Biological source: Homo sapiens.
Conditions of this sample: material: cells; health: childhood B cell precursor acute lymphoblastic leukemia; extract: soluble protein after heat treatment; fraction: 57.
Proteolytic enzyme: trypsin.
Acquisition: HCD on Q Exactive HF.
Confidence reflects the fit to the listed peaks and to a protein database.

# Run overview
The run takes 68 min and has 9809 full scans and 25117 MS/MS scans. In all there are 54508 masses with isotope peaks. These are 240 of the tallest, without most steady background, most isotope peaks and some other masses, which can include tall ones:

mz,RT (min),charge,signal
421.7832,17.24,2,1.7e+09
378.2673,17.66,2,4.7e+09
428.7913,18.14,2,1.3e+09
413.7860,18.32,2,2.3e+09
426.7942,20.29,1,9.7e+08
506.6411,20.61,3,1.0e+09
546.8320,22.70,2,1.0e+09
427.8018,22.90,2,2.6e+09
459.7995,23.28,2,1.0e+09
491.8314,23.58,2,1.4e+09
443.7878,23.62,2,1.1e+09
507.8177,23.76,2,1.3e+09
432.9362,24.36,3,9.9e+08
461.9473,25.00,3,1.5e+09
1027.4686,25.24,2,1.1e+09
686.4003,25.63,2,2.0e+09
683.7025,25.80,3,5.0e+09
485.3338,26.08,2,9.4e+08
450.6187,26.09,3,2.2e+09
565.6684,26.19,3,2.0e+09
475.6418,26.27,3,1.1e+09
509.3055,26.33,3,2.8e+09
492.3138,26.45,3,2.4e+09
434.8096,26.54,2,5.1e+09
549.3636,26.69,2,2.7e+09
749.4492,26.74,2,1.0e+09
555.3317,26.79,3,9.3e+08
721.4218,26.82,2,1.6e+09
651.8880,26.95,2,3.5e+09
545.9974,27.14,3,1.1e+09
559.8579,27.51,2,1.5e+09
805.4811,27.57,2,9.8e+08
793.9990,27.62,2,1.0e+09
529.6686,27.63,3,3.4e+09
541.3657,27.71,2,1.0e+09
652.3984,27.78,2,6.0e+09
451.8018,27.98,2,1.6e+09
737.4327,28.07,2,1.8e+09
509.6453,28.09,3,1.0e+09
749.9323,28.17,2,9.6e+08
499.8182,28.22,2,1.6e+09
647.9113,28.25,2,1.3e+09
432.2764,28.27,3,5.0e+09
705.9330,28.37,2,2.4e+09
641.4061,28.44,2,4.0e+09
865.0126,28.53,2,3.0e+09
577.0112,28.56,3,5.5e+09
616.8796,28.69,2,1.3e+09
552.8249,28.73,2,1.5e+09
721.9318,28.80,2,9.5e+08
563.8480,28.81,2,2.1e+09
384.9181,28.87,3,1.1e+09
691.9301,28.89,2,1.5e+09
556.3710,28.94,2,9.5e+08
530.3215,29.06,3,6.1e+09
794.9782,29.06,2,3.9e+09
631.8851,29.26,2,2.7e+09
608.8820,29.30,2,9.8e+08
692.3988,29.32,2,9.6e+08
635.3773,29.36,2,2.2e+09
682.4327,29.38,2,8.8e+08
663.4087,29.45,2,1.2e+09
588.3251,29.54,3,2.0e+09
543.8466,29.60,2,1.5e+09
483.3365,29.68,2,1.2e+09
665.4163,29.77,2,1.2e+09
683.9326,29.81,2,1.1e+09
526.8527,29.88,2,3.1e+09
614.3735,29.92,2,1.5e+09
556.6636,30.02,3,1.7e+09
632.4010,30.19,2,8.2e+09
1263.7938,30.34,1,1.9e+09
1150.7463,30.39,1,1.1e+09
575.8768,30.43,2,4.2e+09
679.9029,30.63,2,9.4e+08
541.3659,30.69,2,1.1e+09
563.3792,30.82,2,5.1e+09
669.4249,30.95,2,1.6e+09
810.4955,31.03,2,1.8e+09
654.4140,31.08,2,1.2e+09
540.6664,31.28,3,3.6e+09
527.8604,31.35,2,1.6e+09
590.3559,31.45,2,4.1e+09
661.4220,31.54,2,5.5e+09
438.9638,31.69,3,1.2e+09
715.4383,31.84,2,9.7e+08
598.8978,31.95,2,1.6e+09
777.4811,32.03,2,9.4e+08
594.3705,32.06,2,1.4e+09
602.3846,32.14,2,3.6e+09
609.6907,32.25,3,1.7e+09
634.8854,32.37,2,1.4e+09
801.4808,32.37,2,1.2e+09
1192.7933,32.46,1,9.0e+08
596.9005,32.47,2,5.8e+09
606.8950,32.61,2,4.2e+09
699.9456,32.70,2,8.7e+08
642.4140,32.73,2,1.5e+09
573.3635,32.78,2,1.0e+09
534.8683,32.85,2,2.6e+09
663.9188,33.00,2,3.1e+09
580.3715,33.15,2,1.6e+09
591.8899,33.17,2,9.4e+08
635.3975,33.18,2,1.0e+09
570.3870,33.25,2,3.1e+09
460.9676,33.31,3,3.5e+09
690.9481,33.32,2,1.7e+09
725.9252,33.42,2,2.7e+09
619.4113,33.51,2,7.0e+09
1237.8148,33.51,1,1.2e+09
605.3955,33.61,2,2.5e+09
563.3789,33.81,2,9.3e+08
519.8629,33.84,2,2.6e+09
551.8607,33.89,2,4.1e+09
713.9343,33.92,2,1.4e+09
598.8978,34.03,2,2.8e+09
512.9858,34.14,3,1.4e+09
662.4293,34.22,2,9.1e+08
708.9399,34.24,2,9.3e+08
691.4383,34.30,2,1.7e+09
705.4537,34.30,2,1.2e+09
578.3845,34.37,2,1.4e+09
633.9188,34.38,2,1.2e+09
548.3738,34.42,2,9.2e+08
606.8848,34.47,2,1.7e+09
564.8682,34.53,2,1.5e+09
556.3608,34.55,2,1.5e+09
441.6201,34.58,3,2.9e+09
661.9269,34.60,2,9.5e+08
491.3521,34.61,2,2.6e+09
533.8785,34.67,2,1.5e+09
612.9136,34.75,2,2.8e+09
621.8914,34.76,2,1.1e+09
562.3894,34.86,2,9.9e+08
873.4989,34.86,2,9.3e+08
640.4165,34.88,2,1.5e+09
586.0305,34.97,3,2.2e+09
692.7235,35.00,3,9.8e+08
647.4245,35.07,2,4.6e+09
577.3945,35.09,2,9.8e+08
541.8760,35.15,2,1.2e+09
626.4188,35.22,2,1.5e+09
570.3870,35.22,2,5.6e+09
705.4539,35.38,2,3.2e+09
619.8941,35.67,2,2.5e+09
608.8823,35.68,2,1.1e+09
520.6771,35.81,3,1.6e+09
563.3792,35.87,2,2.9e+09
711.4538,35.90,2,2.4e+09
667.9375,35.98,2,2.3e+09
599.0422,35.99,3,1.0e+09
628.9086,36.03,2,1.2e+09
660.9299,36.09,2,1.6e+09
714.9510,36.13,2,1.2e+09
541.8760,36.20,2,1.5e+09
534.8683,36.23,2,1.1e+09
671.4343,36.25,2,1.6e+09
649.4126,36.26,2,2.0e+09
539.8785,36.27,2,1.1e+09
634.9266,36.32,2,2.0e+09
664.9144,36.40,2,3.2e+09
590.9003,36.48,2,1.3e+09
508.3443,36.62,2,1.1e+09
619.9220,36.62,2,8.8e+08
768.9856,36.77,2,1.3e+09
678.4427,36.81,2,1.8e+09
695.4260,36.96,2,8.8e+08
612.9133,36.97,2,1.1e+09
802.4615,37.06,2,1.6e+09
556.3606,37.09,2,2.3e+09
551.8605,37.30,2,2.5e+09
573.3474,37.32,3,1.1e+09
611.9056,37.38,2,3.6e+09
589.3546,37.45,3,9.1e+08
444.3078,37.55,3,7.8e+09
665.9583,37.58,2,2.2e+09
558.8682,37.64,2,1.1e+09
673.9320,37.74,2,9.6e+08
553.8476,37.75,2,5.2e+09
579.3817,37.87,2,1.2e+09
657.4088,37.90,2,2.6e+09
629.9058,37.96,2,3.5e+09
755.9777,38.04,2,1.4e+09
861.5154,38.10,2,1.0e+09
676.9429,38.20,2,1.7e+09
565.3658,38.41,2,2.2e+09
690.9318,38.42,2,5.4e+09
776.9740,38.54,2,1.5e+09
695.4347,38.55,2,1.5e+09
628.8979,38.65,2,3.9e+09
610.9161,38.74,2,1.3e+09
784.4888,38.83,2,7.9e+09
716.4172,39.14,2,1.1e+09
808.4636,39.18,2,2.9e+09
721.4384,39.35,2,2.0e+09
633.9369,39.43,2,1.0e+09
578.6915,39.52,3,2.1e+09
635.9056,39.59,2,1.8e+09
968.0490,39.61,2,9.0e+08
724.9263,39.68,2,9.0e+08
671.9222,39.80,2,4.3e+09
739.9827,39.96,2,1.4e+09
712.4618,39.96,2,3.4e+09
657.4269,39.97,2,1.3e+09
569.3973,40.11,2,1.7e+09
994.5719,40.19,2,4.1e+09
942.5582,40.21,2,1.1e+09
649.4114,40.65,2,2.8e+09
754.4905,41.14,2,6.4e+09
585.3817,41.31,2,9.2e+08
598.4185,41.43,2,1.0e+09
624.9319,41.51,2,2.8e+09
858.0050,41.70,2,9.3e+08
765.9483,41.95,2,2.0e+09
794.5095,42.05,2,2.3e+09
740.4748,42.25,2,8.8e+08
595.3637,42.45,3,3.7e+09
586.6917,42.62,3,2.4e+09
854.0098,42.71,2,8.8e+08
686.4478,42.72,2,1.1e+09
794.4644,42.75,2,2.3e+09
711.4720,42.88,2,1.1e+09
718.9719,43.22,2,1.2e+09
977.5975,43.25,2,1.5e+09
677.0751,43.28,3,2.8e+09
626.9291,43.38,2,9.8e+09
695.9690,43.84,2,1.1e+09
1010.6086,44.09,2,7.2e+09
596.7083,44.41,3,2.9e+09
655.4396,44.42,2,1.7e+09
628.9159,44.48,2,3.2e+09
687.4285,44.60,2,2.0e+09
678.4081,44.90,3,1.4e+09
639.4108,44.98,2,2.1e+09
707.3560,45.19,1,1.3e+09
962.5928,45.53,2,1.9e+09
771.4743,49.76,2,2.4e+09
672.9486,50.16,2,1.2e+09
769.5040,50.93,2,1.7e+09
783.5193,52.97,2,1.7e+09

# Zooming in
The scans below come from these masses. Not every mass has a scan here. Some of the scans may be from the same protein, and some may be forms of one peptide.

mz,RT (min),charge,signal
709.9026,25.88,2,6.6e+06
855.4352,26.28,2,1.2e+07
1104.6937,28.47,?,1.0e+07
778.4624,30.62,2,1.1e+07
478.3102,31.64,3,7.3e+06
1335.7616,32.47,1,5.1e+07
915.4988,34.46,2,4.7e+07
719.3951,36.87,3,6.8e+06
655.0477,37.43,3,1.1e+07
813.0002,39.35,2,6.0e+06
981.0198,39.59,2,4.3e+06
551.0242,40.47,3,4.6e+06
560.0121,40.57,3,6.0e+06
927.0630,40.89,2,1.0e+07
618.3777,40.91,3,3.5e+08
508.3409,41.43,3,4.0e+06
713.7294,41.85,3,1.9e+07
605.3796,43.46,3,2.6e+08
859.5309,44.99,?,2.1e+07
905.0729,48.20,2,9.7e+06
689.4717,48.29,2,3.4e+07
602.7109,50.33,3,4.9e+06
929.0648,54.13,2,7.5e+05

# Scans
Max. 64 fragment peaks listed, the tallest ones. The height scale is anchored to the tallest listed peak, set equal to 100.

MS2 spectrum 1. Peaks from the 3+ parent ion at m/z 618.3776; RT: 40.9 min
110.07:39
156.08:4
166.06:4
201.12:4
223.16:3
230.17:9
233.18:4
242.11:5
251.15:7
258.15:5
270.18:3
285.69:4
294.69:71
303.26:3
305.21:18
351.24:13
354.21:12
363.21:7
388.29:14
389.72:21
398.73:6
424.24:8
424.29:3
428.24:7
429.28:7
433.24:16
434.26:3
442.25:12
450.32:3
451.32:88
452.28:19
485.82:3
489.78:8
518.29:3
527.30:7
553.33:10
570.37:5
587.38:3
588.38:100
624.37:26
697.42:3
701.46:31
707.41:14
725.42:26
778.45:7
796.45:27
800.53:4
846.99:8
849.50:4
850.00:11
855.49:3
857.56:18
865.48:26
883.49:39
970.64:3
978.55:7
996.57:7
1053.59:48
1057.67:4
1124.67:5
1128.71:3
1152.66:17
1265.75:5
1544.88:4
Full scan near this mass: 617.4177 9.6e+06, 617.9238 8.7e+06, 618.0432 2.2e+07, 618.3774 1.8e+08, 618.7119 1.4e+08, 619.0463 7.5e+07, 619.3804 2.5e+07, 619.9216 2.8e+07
Labelled peaks: 588.38 -> y2; 451.32 -> y1; 294.69 -> y2++; 1053.59 -> b8; 883.49 -> b6; 110.07 -> imm H; 701.46 -> y3; 796.45 -> b5; 725.42 -> b4; 865.48 -> b6-H2O; 624.37 -> b3; 452.28 -> b1; 305.21 -> cleaved tag; 857.56 -> y5; 1152.66 -> b9; 707.41 -> b4-H2O; 351.24 -> y3++; 553.33 -> b2; 978.55 -> b7-H2O; 429.28 -> y5++; 996.57 -> b7; 251.15 -> int. IH; 778.45 -> b5-H2O; 570.37 -> y2-H2O; 1265.75 -> b10; 258.15 -> int. SLG; 1124.67 -> a9; 201.12 -> int. SL; 800.53 -> y4; 1057.67 -> y7; 855.49 -> a6; 424.29 -> a1; 697.42 -> a4; 970.64 -> y6; 270.18 -> int. LGV; 485.82 -> y6++; 223.16 -> int. IH-CO; 1128.71 -> y8
ID: [TMTpro]-FTATASLGVIHK[TMTpro] (prob. 99%)
From: 26S proteasome non-ATPase regulatory subunit 1 (PSMD1, Q99460)

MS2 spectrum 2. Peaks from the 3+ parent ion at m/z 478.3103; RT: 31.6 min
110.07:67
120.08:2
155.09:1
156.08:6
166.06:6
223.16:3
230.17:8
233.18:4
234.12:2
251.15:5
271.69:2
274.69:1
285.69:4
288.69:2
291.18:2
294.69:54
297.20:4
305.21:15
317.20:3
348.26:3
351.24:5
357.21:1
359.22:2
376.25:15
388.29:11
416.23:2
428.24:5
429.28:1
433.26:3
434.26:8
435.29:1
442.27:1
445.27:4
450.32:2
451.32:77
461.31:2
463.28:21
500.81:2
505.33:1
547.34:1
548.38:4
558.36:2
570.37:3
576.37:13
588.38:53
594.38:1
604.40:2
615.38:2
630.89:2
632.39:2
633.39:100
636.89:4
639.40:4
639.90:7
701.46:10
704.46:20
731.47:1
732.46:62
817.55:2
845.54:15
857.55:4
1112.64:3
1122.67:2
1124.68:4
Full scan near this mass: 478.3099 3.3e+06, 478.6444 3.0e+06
Compared with scan 1, the neutral mass is about 420.20 Da lighter. The peaks in common include that scan's y1, y2, y2++, y3, y3++, y5 and y5++. Shifted by that mass: that scan's b5 to 376.25 (b1 here), b6 to 463.28 (b2 here), b7 to 576.37 (b3 here), b8 to 633.39 (b4 here), b9 to 732.46 (b5 here).
Labelled peaks: 633.39 -> b4; 451.32 -> y1; 110.07 -> imm H; 732.46 -> b5; 294.69 -> y2++; 588.38 -> y2; 463.28 -> b2; 704.46 -> a5; 305.21 -> cleaved tag; 845.54 -> b6; 376.25 -> b1; 576.37 -> b3; 701.46 -> y3; 251.15 -> int. IH; 351.24 -> y3++; 445.27 -> b2-H2O; 548.38 -> a3; 857.55 -> y5; 570.37 -> y2-H2O; 223.16 -> int. IH-CO; 348.26 -> a1; 558.36 -> b3-H2O; 817.55 -> a6; 615.38 -> b4-H2O; 357.21 -> int. SLGV; 429.28 -> y5++; 435.29 -> a2
ID: [TMTpro]-ASLGVIHK[TMTpro] (prob. 99%)
From: 26S proteasome non-ATPase regulatory subunit 1 (PSMD1, Q99460)

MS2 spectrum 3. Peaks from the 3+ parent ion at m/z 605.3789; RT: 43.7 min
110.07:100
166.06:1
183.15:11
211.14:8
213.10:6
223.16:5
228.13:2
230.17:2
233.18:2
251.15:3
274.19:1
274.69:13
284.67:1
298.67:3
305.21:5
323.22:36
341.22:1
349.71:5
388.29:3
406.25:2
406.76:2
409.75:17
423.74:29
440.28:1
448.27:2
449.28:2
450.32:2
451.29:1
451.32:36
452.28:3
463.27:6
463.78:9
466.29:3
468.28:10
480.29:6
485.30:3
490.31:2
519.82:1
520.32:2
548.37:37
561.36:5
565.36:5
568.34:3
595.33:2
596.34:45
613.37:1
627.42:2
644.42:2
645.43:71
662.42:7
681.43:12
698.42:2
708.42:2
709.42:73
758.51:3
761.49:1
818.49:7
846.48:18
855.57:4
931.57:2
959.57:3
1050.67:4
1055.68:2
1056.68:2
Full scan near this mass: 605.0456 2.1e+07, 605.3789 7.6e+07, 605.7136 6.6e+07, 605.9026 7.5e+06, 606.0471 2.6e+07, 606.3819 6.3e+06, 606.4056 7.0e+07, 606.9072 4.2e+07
Labelled peaks: 110.07 -> imm H; 709.42 -> b3; 645.43 -> y3; 596.34 -> b2; 548.37 -> y2; 451.32 -> y1; 323.22 -> y3++; 423.74 -> b4++; 846.48 -> b4; 274.69 -> y2++; 681.43 -> a3; 183.15 -> int. IP-CO; 468.28 -> b1; 211.14 -> int. IP; 818.49 -> a4; 480.29 -> b5++; 223.16 -> int. IH-CO; 305.21 -> cleaved tag; 855.57 -> y5; 568.34 -> a2; 959.57 -> b5; 758.51 -> y4; 251.15 -> int. IH; 627.42 -> y3-H2O; 931.57 -> a5; 440.28 -> a1
ID: [TMTpro]-YQIHIPLPPK[TMTpro] (prob. 99%)
From: 26S proteasome regulatory subunit 7 (PSMC2, P35998)

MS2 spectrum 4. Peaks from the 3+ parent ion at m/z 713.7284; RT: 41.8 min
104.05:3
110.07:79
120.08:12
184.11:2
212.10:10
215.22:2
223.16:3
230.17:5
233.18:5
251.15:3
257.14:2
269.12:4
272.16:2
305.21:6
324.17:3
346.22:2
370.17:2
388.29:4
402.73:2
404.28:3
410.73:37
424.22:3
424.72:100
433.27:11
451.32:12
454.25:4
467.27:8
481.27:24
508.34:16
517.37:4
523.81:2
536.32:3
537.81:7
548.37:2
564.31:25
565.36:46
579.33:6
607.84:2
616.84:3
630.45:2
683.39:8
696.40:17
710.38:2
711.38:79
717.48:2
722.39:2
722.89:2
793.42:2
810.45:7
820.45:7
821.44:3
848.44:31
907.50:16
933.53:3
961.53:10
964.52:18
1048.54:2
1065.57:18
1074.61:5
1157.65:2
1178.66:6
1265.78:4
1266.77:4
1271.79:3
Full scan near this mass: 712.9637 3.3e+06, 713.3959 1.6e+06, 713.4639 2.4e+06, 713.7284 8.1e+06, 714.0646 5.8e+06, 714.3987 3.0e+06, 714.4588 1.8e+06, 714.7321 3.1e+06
Labelled peaks: 424.72 -> b4++; 110.07 -> imm H; 711.38 -> b3; 565.36 -> y3; 848.44 -> b4; 564.31 -> b2; 481.27 -> b5++; 964.52 -> y7; 1065.57 -> y8; 696.40 -> y4; 907.50 -> y6; 508.34 -> y2; 451.32 -> y1; 120.08 -> imm F; 433.27 -> b1; 212.10 -> int. PN; 961.53 -> b5; 683.39 -> a3; 820.45 -> a4; 537.81 -> b6++; 810.45 -> y5; 305.21 -> cleaved tag; 1178.66 -> y9; 579.33 -> b7-H2O++; 1074.61 -> b6; 454.25 -> y6++; 269.12 -> int. GPN; 616.84 -> b8++; 933.53 -> a5; 104.05 -> imm M; 536.32 -> a2; 251.15 -> int. HI; 223.16 -> int. HI-CO; 184.11 -> int. PN-CO; 722.89 -> b10++ 13C; 793.42 -> y5-NH3; 722.39 -> b10++; 607.84 -> b8-H2O++; 1048.54 -> y8-NH3; 370.17 -> int. TGPN; 1157.65 -> b7-H2O; 272.16 -> int. ITG
ID: [TMTpro]-QMFHIITGPNMGGK[TMTpro] (prob. 99%)
From: DNA mismatch repair protein Msh2 (MSH2, P43246)

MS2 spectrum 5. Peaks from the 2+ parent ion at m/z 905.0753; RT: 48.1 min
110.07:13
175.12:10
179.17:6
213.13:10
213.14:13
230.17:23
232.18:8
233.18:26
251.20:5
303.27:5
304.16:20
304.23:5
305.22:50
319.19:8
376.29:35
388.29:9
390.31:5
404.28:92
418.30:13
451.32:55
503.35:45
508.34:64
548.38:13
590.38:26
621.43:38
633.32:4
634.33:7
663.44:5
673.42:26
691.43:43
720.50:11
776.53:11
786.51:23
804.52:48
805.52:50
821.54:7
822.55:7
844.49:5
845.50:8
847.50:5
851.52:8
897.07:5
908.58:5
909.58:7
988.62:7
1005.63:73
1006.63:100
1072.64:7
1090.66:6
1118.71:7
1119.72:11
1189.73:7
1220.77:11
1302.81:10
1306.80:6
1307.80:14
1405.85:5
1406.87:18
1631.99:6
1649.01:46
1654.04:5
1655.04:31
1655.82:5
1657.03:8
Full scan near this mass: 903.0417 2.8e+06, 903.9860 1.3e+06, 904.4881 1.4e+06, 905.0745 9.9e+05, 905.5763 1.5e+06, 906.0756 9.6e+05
Labelled peaks: 404.28 -> b1; 1005.63 -> y7; 508.34 -> y2; 451.32 -> y1; 305.22 -> cleaved tag; 804.52 -> b5; 503.35 -> b2; 691.43 -> b4; 621.43 -> y3; 376.29 -> a1; 673.42 -> b4-H2O; 590.38 -> b3; 786.51 -> b5-H2O; 776.53 -> a5; 720.50 -> y4; 822.55 -> y5 13C; 821.54 -> y5; 1118.71 -> y8; 1306.80 -> y10; 663.44 -> a4; 1405.85 -> y11; 908.58 -> y6
ID: [TMTpro]-VVSTLPSTVLGK[TMTpro] (prob. 99%)
From: Glucocorticoid modulatory element-binding protein 2 (GMEB2, Q9UKD1)

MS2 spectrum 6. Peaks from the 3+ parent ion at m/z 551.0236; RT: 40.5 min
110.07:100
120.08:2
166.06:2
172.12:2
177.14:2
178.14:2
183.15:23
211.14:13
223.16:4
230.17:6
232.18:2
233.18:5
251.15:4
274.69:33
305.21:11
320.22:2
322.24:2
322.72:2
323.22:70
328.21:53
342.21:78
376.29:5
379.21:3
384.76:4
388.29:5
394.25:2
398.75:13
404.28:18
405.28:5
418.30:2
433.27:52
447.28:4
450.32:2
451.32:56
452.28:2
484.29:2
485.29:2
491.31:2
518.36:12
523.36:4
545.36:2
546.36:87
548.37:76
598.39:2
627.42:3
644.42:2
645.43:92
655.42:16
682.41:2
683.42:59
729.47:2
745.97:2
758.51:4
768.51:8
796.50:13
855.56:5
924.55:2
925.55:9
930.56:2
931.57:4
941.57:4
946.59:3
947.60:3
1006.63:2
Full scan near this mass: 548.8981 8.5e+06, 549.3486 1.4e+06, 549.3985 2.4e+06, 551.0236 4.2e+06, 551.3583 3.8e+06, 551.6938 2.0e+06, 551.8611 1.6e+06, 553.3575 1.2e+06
Compared with scan 3, the neutral mass is about 163.07 Da lighter. Recurring here: that scan's y1, y2, y2++, y3, y3++, y4 and y5. Shifted by that mass, divided by the ion's charge: scan 3's b2 to 433.27 (b1 here), b3 to 546.36 (b2 here), b4 to 683.42 (b3 here), b4++ to 342.21 (b3++ here), b5 to 796.50 (b4 here).
Labelled peaks: 110.07 -> imm H; 645.43 -> y3; 546.36 -> b2; 342.21 -> b3++; 548.37 -> y2; 323.22 -> y3++; 683.42 -> b3; 451.32 -> y1; 433.27 -> b1; 274.69 -> y2++; 183.15 -> int. IP-CO; 655.42 -> a3; 211.14 -> int. IP; 398.75 -> b4++; 796.50 -> b4; 518.36 -> a2; 305.21 -> cleaved tag; 768.51 -> a4; 855.56 -> y5; 405.28 -> a1; 447.28 -> b5++; 223.16 -> int. IH-CO; 251.15 -> int. IH; 758.51 -> y4; 627.42 -> y3-H2O; 1006.63 -> b6
ID: [TMTpro]-QIHIPLPPK[TMTpro] (prob. 99%)
From: 26S proteasome regulatory subunit 7 (PSMC2, P35998)

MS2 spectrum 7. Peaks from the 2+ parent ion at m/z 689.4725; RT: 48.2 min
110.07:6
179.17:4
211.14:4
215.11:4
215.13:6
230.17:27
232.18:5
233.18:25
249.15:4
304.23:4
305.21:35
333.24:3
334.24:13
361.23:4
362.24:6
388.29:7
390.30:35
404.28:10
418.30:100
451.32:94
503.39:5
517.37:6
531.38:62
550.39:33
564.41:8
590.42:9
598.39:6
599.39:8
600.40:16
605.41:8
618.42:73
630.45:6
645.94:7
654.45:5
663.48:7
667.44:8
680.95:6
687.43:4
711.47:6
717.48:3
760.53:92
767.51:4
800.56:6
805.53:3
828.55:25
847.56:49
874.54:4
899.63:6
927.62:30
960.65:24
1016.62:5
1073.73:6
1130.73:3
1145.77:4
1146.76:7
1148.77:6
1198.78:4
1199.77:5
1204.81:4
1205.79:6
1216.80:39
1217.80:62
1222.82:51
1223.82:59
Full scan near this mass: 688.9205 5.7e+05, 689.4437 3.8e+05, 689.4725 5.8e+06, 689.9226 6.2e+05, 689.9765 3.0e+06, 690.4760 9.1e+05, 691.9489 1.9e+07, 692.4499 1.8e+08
Labelled peaks: 418.30 -> b1; 451.32 -> y1; 760.53 -> y4; 618.42 -> b3; 531.38 -> b2; 847.56 -> y5; 390.30 -> a1; 305.21 -> cleaved tag; 550.39 -> y2; 927.62 -> b6; 828.55 -> b5; 960.65 -> y6; 600.40 -> b3-H2O; 590.42 -> a3; 663.48 -> y3; 899.63 -> a6; 800.56 -> a5; 503.39 -> a2; 211.14 -> int. PL
ID: [TMTpro]-LLSPLVK[TMTpro] (prob. 50%); [TMTpro]-ILSPLVK[TMTpro] (prob. 50%)
Leucine and isoleucine cannot be told apart here.
From: Phosphopantothenate--cysteine ligase (PPCS, Q9HAB8) (or a close relative)

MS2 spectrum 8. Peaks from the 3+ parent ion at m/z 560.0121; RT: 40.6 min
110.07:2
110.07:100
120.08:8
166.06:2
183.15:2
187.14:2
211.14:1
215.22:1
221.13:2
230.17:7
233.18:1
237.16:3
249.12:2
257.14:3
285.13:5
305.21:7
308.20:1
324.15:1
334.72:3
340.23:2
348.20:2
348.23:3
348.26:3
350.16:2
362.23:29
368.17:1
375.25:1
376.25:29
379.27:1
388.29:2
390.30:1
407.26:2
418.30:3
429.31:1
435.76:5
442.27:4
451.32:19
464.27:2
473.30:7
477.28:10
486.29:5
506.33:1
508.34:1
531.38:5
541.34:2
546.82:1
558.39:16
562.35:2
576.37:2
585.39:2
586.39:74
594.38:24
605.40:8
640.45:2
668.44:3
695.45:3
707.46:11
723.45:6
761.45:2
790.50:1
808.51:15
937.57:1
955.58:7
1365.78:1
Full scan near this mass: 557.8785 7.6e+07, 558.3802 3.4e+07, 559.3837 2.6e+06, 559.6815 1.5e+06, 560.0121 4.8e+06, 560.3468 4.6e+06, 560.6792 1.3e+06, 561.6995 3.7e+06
Labelled peaks: 110.07 -> imm H; 586.39 -> b3; 376.25 -> b1; 362.23 -> b4++; 594.38 -> y2; 451.32 -> y1; 558.39 -> a3; 808.51 -> y4; 707.46 -> y3; 477.28 -> b6-H2O++; 120.08 -> imm F; 955.58 -> y5; 473.30 -> b2; 305.21 -> cleaved tag; 723.45 -> b4; 486.29 -> b6++; 285.13 -> int. HF; 435.76 -> b5++; 695.45 -> a4; 257.14 -> int. HF-CO; 348.26 -> a1; 183.15 -> int. PI-CO; 249.12 -> int. FT; 348.20 -> int. PIH; 221.13 -> int. FT-CO; 576.37 -> y2-H2O; 211.14 -> int. PI; 546.82 -> y6++; 937.57 -> y5-H2O; 790.50 -> y4-H2O
ID: [TMTpro]-APIHFTIE[Methyl]K[TMTpro] (prob. 90%)
From: Platelet endothelial cell adhesion molecule (PECAM1, P16284)

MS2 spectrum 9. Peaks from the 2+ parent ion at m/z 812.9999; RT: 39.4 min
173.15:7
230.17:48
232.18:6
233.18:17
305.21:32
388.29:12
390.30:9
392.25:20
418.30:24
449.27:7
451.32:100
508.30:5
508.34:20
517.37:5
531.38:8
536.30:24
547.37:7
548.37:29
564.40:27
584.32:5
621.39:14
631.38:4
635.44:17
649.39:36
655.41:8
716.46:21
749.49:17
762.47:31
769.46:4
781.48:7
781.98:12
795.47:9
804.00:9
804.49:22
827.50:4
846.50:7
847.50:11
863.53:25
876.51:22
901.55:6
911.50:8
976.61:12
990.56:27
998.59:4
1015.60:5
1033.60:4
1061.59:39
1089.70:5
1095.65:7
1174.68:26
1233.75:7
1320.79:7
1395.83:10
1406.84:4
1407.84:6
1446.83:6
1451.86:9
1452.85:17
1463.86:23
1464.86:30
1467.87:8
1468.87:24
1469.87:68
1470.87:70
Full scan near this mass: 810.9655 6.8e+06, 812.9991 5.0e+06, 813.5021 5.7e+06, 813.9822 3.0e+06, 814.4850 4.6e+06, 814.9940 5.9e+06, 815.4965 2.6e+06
Labelled peaks: 451.32 -> y1; 1061.59 -> b8; 649.39 -> b4; 305.21 -> cleaved tag; 762.47 -> b5; 564.40 -> y2; 990.56 -> b7; 1174.68 -> b9; 863.53 -> y5; 536.30 -> b3; 804.49 -> p-NH3++; 876.51 -> b6; 392.25 -> b1; 635.44 -> y3; 749.49 -> y4; 621.39 -> a4; 976.61 -> y6; 804.00 -> p-H2O++; 846.50 -> y5-NH3; 1233.75 -> y9; 449.27 -> b2; 508.30 -> a3; 1089.70 -> y7; 631.38 -> b4-H2O; 1033.60 -> a8
ID: [TMTpro]-SGSLLNNAIK[TMTpro] (prob. 99%)
From: Alpha-2-macroglobulin (A2M, P01023) (or a close relative)

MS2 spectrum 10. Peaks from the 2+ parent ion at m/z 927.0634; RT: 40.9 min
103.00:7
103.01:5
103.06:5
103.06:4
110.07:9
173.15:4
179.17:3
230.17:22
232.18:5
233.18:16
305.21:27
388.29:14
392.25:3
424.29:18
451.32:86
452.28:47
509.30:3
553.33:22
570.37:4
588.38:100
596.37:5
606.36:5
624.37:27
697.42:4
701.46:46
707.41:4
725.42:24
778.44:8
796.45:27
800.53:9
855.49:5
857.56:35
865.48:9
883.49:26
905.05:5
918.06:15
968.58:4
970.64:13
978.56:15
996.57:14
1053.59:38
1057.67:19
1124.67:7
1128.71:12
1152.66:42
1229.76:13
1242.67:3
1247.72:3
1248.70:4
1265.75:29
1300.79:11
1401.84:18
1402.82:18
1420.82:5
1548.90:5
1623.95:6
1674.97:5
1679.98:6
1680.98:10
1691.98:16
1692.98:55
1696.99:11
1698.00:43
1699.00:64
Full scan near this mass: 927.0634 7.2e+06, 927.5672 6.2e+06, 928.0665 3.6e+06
The same neutral mass as scan 1, in a different charge state and at about the same time. The peaks in common include that scan's y1, y2, y3, y4, y5, y6, y7 and y8.
Labelled peaks: 588.38 -> y2; 451.32 -> y1; 452.28 -> b1; 701.46 -> y3; 1152.66 -> b9; 1053.59 -> b8; 857.56 -> y5; 1265.75 -> b10; 305.21 -> cleaved tag; 796.45 -> b5; 624.37 -> b3; 883.49 -> b6; 725.42 -> b4; 553.33 -> b2; 1057.67 -> y7; 1401.84 -> y11; 424.29 -> a1; 978.56 -> b7-H2O; 918.06 -> p-H2O++; 996.57 -> b7; 1229.76 -> y9; 970.64 -> y6; 1128.71 -> y8; 1300.79 -> y10; 865.48 -> b6-H2O; 110.07 -> imm H; 800.53 -> y4; 778.44 -> b5-H2O; 1124.67 -> a9; 855.49 -> a6; 606.36 -> b3-H2O; 596.37 -> a3; 968.58 -> a7; 697.42 -> a4; 570.37 -> y2-H2O; 707.41 -> b4-H2O
ID: [TMTpro]-FTATASLGVIHK[TMTpro] (prob. 99%)
From: 26S proteasome non-ATPase regulatory subunit 1 (PSMD1, Q99460)

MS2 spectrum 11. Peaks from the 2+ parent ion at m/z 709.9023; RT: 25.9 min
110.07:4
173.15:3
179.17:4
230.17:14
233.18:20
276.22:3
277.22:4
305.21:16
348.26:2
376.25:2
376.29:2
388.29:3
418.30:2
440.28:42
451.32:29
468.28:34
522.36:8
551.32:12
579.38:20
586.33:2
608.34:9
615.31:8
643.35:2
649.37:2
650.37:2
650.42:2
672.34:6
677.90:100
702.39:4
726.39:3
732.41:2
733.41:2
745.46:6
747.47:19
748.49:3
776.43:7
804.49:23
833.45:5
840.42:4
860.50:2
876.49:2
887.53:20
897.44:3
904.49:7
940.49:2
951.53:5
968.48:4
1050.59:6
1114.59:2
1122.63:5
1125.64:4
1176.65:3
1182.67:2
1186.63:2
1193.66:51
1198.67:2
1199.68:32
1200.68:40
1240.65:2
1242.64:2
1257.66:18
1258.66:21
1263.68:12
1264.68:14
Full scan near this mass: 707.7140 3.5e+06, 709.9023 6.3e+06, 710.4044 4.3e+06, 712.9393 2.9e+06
Labelled peaks: 677.90 -> p-CH4SO++; 440.28 -> a1; 468.28 -> b1; 451.32 -> y1; 804.49 -> y6; 887.53 -> y7-CH4SO; 579.38 -> y3; 747.47 -> y5; 305.21 -> cleaved tag; 551.32 -> b2-CH4SO; 608.34 -> b3-CH4SO; 615.31 -> b2; 522.36 -> y2; 904.49 -> b7-CH4SO; 776.43 -> b5-CH4SO; 672.34 -> b3; 833.45 -> b6-CH4SO; 951.53 -> y7; 968.48 -> b7; 840.42 -> b5; 897.44 -> b6; 940.49 -> a7
ID: [TMTpro]-YM[Oxidation]GPAGAK[TMTpro] (prob. 99%)
From: DNA mismatch repair protein Msh2 (MSH2, P43246)

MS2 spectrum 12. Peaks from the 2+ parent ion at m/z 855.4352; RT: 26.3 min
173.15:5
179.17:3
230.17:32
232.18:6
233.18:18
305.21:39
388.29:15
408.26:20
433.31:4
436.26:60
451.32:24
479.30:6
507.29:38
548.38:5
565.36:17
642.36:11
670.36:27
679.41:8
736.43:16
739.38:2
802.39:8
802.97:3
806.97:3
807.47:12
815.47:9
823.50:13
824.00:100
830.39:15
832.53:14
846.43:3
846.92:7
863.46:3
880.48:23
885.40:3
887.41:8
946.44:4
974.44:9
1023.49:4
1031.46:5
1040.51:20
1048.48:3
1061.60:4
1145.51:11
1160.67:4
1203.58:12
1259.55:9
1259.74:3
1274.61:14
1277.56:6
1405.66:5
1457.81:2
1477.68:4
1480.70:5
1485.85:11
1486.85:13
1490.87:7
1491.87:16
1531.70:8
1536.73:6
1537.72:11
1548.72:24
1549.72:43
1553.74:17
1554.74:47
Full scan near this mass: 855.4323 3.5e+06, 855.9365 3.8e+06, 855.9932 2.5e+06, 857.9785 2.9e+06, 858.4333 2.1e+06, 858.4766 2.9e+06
Labelled peaks: 436.26 -> b1; 305.21 -> cleaved tag; 507.29 -> b2; 670.36 -> b3; 451.32 -> y1; 880.48 -> y6; 408.26 -> a1; 1040.51 -> y7; 565.36 -> y2; 736.43 -> y4; 830.39 -> b4; 1274.61 -> y9; 1203.58 -> y8; 642.36 -> a3; 1145.51 -> b8; 1259.55 -> b9; 974.44 -> b6; 802.39 -> a4; 679.41 -> y3; 887.41 -> b5; 846.92 -> p-NH3++; 479.30 -> a2; 1031.46 -> b7; 1023.49 -> y7-NH3; 433.31 -> y1-H2O; 946.44 -> a6; 863.46 -> y6-NH3; 846.43 -> p-H2O++
ID: [TMTpro]-MAYC[Carbamidomethyl]GSGNNK[TMTpro] (prob. 99%)
From: 26S proteasome non-ATPase regulatory subunit 1 (PSMD1, Q99460)

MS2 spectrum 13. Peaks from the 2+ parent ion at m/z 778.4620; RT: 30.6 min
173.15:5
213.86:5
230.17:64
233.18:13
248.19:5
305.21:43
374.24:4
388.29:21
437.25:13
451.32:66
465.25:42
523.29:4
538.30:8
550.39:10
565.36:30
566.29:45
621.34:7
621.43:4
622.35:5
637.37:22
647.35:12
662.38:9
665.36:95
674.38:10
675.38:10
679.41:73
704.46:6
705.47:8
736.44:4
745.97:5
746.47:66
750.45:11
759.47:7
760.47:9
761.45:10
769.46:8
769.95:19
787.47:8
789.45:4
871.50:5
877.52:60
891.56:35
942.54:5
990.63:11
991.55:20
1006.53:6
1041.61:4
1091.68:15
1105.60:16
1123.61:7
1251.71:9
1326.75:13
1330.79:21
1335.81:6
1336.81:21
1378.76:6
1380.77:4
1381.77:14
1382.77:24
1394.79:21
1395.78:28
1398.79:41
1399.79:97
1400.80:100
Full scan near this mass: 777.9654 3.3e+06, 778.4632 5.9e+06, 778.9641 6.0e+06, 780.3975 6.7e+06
Labelled peaks: 665.36 -> b3; 679.41 -> y3; 451.32 -> y1; 877.52 -> b5; 566.29 -> b2; 305.21 -> cleaved tag; 465.25 -> b1; 891.56 -> y5; 565.36 -> y2; 637.37 -> a3; 991.55 -> b6; 769.95 -> p-NH3++; 1105.60 -> b7; 1091.68 -> y7; 437.25 -> a1; 647.35 -> b3-H2O; 990.63 -> y6; 761.45 -> y4-NH3; 662.38 -> y3-NH3; 769.46 -> p-H2O++; 538.30 -> a2
ID: [TMTpro]-C[Carbamidomethyl]TVIVNNK[TMTpro] (prob. 99%)
From: Platelet endothelial cell adhesion molecule (PECAM1, P16284)

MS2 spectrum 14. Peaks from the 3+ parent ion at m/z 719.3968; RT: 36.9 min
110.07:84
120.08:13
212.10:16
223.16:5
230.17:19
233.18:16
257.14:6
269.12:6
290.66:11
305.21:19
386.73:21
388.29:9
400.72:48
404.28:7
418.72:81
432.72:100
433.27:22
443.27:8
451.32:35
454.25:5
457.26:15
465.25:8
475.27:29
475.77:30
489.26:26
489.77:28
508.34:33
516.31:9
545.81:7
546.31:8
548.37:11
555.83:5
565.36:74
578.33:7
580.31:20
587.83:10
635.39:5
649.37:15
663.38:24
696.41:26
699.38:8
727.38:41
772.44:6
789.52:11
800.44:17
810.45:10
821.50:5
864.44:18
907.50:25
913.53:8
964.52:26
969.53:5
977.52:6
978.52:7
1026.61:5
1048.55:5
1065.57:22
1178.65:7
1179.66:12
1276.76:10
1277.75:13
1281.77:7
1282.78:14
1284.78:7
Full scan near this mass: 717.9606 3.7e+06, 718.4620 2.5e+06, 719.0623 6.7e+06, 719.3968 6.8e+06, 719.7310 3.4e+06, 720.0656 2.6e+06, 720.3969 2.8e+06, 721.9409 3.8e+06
Labelled peaks: 432.72 -> b4++; 110.07 -> imm H; 565.36 -> y3; 727.38 -> b3; 451.32 -> y1; 508.34 -> y2; 489.77 -> b5++ 13C; 964.52 -> y7; 489.26 -> b5++; 696.41 -> y4; 907.50 -> y6; 663.38 -> b3-CH4SO; 433.27 -> b1; 1065.57 -> y8; 580.31 -> b2; 305.21 -> cleaved tag; 864.44 -> b4; 800.44 -> b4-CH4SO; 212.10 -> int. PN; 120.08 -> imm F; 1179.66 -> y9 13C; 810.45 -> y5; 516.31 -> b2-CH4SO; 546.31 -> b6++ 13C; 913.53 -> b5-CH4SO; 699.38 -> a3; 1178.65 -> y9; 978.52 -> b5 13C; 545.81 -> b6++; 269.12 -> int. GPN; 977.52 -> b5; 454.25 -> y6++; 1026.61 -> b6-CH4SO; 1048.55 -> y8-NH3
ID: [TMTpro]-QM[Oxidation]FHIITGPNMGGK[TMTpro] isolated at M+1 (prob. 99%)
From: DNA mismatch repair protein Msh2 (MSH2, P43246)

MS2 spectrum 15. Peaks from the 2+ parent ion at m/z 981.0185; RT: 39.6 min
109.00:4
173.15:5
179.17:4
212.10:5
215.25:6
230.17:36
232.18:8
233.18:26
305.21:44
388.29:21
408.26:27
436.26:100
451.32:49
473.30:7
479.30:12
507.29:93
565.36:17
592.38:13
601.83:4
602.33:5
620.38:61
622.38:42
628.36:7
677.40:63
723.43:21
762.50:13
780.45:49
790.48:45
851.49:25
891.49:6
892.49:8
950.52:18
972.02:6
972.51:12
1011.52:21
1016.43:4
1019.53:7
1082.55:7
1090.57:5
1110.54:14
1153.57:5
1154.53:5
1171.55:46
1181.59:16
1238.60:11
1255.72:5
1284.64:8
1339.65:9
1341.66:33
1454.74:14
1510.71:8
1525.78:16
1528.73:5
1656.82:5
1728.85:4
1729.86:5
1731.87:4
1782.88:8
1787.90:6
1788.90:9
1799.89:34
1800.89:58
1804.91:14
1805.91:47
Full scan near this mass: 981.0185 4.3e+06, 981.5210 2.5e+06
Labelled peaks: 436.26 -> b1; 507.29 -> b2; 677.40 -> b4; 620.38 -> b3; 780.45 -> y5; 451.32 -> y1; 1171.55 -> y8; 790.48 -> b5; 305.21 -> cleaved tag; 622.38 -> y3; 1341.66 -> y10; 408.26 -> a1; 851.49 -> y6; 1011.52 -> y7; 723.43 -> y4; 950.52 -> b6; 565.36 -> y2; 1181.59 -> b8; 1525.78 -> y12; 1110.54 -> b7; 1454.74 -> y11; 592.38 -> a3; 479.30 -> a2; 972.51 -> p-NH3++; 1238.60 -> b9; 1339.65 -> b10; 1284.64 -> y9; 1510.71 -> b12; 1082.55 -> a7; 972.02 -> p-H2O++; 1154.53 -> y8-NH3
ID: [TMTpro]-MALGIC[Carbamidomethyl]C[Carbamidomethyl]AGTGNK[TMTpro] (prob. 99%)
From: 26S proteasome non-ATPase regulatory subunit 1 (PSMD1, Q99460)

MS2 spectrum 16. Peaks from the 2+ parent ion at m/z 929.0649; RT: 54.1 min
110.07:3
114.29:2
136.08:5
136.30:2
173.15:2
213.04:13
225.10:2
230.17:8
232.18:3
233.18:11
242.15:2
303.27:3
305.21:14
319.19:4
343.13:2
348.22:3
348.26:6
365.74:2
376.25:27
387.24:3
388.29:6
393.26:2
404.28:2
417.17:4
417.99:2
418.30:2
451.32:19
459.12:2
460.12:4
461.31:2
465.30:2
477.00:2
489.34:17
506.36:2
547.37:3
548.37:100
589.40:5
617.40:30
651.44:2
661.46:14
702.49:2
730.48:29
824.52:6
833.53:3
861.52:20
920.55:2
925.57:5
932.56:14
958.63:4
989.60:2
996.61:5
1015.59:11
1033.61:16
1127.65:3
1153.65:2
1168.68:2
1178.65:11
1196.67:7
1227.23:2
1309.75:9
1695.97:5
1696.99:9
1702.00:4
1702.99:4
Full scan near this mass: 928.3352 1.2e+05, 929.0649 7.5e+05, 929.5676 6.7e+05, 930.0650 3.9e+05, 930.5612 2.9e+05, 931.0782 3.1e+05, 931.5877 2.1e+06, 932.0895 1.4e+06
Labelled peaks: 548.37 -> y2; 617.40 -> b3; 730.48 -> b4; 376.25 -> b1; 861.52 -> b5; 451.32 -> y1; 489.34 -> b2; 1033.61 -> b7; 305.21 -> cleaved tag; 932.56 -> b6; 661.46 -> y3; 1178.65 -> b8-H2O; 1015.59 -> b7-H2O; 1309.75 -> b9; 1196.67 -> b8; 824.52 -> y4; 348.26 -> a1; 136.08 -> imm Y; 589.40 -> a3; 925.57 -> y5; 996.61 -> y6; 833.53 -> a5; 1127.65 -> y7; 242.15 -> int. LQ; 1168.68 -> a8; 702.49 -> a4; 920.55 -> p-NH3++
ID: [TMTpro]-ALQLMATYLPK[TMTpro] (prob. 99%)
From: 26S proteasome non-ATPase regulatory subunit 1 (PSMD1, Q99460)

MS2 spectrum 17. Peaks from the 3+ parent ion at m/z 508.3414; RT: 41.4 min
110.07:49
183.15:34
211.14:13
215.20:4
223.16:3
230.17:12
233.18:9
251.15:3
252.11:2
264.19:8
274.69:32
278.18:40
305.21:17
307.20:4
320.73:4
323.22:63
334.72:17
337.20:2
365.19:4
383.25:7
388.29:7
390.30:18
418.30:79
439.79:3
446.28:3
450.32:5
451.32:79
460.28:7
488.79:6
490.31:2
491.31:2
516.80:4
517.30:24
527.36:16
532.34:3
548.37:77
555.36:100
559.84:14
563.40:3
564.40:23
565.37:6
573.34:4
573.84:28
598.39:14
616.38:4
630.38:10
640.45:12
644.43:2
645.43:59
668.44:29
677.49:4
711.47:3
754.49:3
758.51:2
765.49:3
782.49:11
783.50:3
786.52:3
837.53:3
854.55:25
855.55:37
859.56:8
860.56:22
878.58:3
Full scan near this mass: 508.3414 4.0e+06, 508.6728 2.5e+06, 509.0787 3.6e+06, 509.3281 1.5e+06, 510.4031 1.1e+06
Compared with scan 6, this peptide measures about 128.05 Da lighter. Recurring here: that scan's y1, y2, y2++, y3, y3++ and y4. Moved by the same mass, divided by the ion's charge: scan 6's b3 to 555.36 (b2 here), b3++ to 278.18 (b2++ here), b4 to 668.44 (b3 here), b4++ to 334.72 (b3++ here), b5++ to 383.25 (b4++ here).
Labelled peaks: 555.36 -> b2; 418.30 -> b1; 451.32 -> y1; 548.37 -> y2; 323.22 -> y3++; 645.43 -> y3; 110.07 -> imm H; 278.18 -> b2++; 183.15 -> int. IP-CO; 274.69 -> y2++; 668.44 -> b3; 860.56 -> b5-H2O; 390.30 -> a1; 305.21 -> cleaved tag; 334.72 -> b3++; 527.36 -> a2; 211.14 -> int. IP; 640.45 -> a3; 383.25 -> b4++; 223.16 -> int. HI-CO; 878.58 -> b5; 251.15 -> int. HI; 765.49 -> b4; 439.79 -> b5++; 758.51 -> y4
ID: [TMTpro]-IHIPLPPK[TMTpro] (prob. 90%)
From: 26S proteasome regulatory subunit 7 (PSMC2, P35998)

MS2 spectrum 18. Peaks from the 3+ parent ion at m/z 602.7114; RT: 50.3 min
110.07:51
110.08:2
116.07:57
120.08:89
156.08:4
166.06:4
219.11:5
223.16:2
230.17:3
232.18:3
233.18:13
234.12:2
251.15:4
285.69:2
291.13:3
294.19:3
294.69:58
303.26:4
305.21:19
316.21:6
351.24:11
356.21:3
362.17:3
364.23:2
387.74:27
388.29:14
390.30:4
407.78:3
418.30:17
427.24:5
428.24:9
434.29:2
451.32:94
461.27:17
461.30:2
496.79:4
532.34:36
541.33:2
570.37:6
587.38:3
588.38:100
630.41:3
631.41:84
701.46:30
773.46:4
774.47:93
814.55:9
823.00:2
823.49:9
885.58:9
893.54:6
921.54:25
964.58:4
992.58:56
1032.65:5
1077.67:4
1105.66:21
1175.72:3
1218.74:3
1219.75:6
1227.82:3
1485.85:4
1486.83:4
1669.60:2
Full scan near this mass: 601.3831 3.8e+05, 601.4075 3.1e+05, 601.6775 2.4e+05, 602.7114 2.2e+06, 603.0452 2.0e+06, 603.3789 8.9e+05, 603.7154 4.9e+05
Labelled peaks: 588.38 -> y2; 451.32 -> y1; 774.47 -> b4; 120.08 -> imm F; 631.41 -> b3; 294.69 -> y2++; 992.58 -> b6; 110.07 -> imm H; 532.34 -> b2; 701.46 -> y3; 921.54 -> b5; 1105.66 -> b7; 305.21 -> cleaved tag; 418.30 -> b1; 351.24 -> y3++; 814.55 -> y4; 885.58 -> y5; 893.54 -> a5; 570.37 -> y2-H2O; 1032.65 -> y6; 219.11 -> int. FA; 251.15 -> int. IH; 390.30 -> a1; 964.58 -> a6; 1077.67 -> a7; 1218.74 -> b8; 1175.72 -> y7; 291.13 -> int. E[Methyl]F; 362.17 -> int. E[Methyl]FA; 407.78 -> y4++; 434.29 -> y1-NH3; 223.16 -> int. IH-CO; 364.23 -> int. LIH
ID: [TMTpro]-LNVE[Methyl]FALIHK[TMTpro] (prob. 90%)
From: Ribose-phosphate pyrophosphokinase 2 (PRPS2, P11908)

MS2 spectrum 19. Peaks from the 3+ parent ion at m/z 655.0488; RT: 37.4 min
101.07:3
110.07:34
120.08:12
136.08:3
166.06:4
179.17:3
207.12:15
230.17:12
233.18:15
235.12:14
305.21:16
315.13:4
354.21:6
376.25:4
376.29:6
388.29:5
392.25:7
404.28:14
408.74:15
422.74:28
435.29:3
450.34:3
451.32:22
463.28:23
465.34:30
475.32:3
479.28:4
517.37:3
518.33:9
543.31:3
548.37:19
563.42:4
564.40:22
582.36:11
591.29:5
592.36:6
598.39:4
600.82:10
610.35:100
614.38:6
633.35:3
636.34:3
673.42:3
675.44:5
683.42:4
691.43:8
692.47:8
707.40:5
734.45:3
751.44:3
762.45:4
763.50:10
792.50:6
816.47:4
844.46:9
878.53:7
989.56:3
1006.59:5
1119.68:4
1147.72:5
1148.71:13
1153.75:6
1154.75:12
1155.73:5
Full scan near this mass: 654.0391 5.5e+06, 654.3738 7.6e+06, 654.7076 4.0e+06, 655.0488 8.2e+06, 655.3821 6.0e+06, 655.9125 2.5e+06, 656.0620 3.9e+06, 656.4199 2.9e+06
Labelled peaks: no assignments
ID: none found

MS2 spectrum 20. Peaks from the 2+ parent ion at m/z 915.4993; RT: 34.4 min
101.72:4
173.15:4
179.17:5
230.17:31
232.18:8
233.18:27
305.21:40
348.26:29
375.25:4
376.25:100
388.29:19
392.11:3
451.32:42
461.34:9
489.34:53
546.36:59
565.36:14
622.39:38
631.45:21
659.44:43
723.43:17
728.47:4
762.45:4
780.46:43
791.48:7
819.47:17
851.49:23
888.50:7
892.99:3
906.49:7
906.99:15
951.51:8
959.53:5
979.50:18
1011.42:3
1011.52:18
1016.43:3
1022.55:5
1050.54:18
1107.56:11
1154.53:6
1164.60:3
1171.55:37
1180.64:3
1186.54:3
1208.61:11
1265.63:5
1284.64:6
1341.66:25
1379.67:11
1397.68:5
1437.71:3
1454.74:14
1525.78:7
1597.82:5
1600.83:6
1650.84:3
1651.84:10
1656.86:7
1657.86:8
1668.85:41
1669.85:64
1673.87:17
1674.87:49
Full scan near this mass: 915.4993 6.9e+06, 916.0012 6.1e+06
Compared with scan 15, the neutral mass is about 131.04 Da lighter. The peaks in common include that scan's y4, y5, y6, y7, y8, y9, y10 and y11. Moved by the same mass: scan 15's b2 to 376.25 (b1 here), b3 to 489.34 (b2 here), b4 to 546.36 (b3 here), b5 to 659.44 (b4 here), b6 to 819.47 (b5 here).
Labelled peaks: 376.25 -> b1; 546.36 -> b3; 489.34 -> b2; 780.46 -> y5; 659.44 -> b4; 451.32 -> y1; 305.21 -> cleaved tag; 622.39 -> y3; 1171.55 -> y8; 348.26 -> a1; 1341.66 -> y10; 851.49 -> y6; 631.45 -> a4; 1011.52 -> y7; 979.50 -> b6; 1050.54 -> b7; 819.47 -> b5; 723.43 -> y4; 906.99 -> p-NH3++; 565.36 -> y2; 1454.74 -> y11; 1208.61 -> b9; 1107.56 -> b8; 1379.67 -> b11; 461.34 -> a2; 951.51 -> a6; 906.49 -> p-H2O++; 791.48 -> a5; 1284.64 -> y9; 1154.53 -> y8-NH3; 1022.55 -> a7; 1265.63 -> b10; 762.45 -> y5-H2O; 392.11 -> int. C[Carbamidomethyl]C[Carbamidomethyl]A; 1437.71 -> y11-NH3
ID: [TMTpro]-ALGIC[Carbamidomethyl]C[Carbamidomethyl]AGTGNK[TMTpro] (prob. 99%)
From: 26S proteasome non-ATPase regulatory subunit 1 (PSMD1, Q99460)

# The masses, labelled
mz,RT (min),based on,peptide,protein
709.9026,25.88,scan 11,[TMTpro]-YM[Oxidation]GPAGAK[TMTpro],MSH2
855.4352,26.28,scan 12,[TMTpro]-MAYC[Carbamidomethyl]GSGNNK[TMTpro],PSMD1
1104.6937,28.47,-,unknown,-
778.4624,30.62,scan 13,[TMTpro]-C[Carbamidomethyl]TVIVNNK[TMTpro],PECAM1
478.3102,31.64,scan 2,[TMTpro]-ASLGVIHK[TMTpro],PSMD1
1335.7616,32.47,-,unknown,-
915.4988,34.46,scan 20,[TMTpro]-ALGIC[Carbamidomethyl]C[Carbamidomethyl]AGTGNK[TMTpro],PSMD1
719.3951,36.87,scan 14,[TMTpro]-QM[Oxidation]FHIITGPNMGGK[TMTpro] isolated at M+1,MSH2
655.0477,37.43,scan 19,unknown,-
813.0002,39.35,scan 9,[TMTpro]-SGSLLNNAIK[TMTpro],A2M (or a close relative)
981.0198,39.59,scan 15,[TMTpro]-MALGIC[Carbamidomethyl]C[Carbamidomethyl]AGTGNK[TMTpro],PSMD1
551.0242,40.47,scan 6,[TMTpro]-QIHIPLPPK[TMTpro],PSMC2
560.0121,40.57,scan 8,[TMTpro]-APIHFTIE[Methyl]K[TMTpro],PECAM1
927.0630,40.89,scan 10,[TMTpro]-FTATASLGVIHK[TMTpro],PSMD1
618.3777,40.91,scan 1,[TMTpro]-FTATASLGVIHK[TMTpro],PSMD1
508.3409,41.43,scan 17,[TMTpro]-IHIPLPPK[TMTpro],PSMC2
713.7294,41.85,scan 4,[TMTpro]-QMFHIITGPNMGGK[TMTpro],MSH2
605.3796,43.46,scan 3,[TMTpro]-YQIHIPLPPK[TMTpro],PSMC2
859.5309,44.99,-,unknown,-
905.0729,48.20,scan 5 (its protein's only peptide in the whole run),[TMTpro]-VVSTLPSTVLGK[TMTpro],GMEB2 (rests on one peptide)
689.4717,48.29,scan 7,[TMTpro]-LLSPLVK[TMTpro] (I or L uncertain),PPCS (or a close relative)
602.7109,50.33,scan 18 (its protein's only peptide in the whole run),[TMTpro]-LNVE[Methyl]FALIHK[TMTpro],PRPS2 (rests on one peptide)
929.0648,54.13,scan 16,[TMTpro]-ALQLMATYLPK[TMTpro],PSMD1

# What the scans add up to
- Scans 1, 2, 10, 12, 15, 16 and 20: 6 peptides of 26S proteasome non-ATPase regulatory subunit 1 (PSMD1, Q99460). These scans cover residues 402-413, 419-429, 588-597 and 654-666 of its 953 residues.
- Scans 3, 6 and 17: 3 peptides of 26S proteasome regulatory subunit 7 (PSMC2, P35998). These scans cover residues 147-156 of its 433 residues.
- Scans 4, 11 and 14: 2 peptides of DNA mismatch repair protein Msh2 (MSH2, P43246). These scans cover residues 66-73 and 662-675 of its 934 residues.
- Scans 8 and 13: 2 peptides of Platelet endothelial cell adhesion molecule (PECAM1, P16284). These scans cover residues 109-116 and 159-167 of its 738 residues.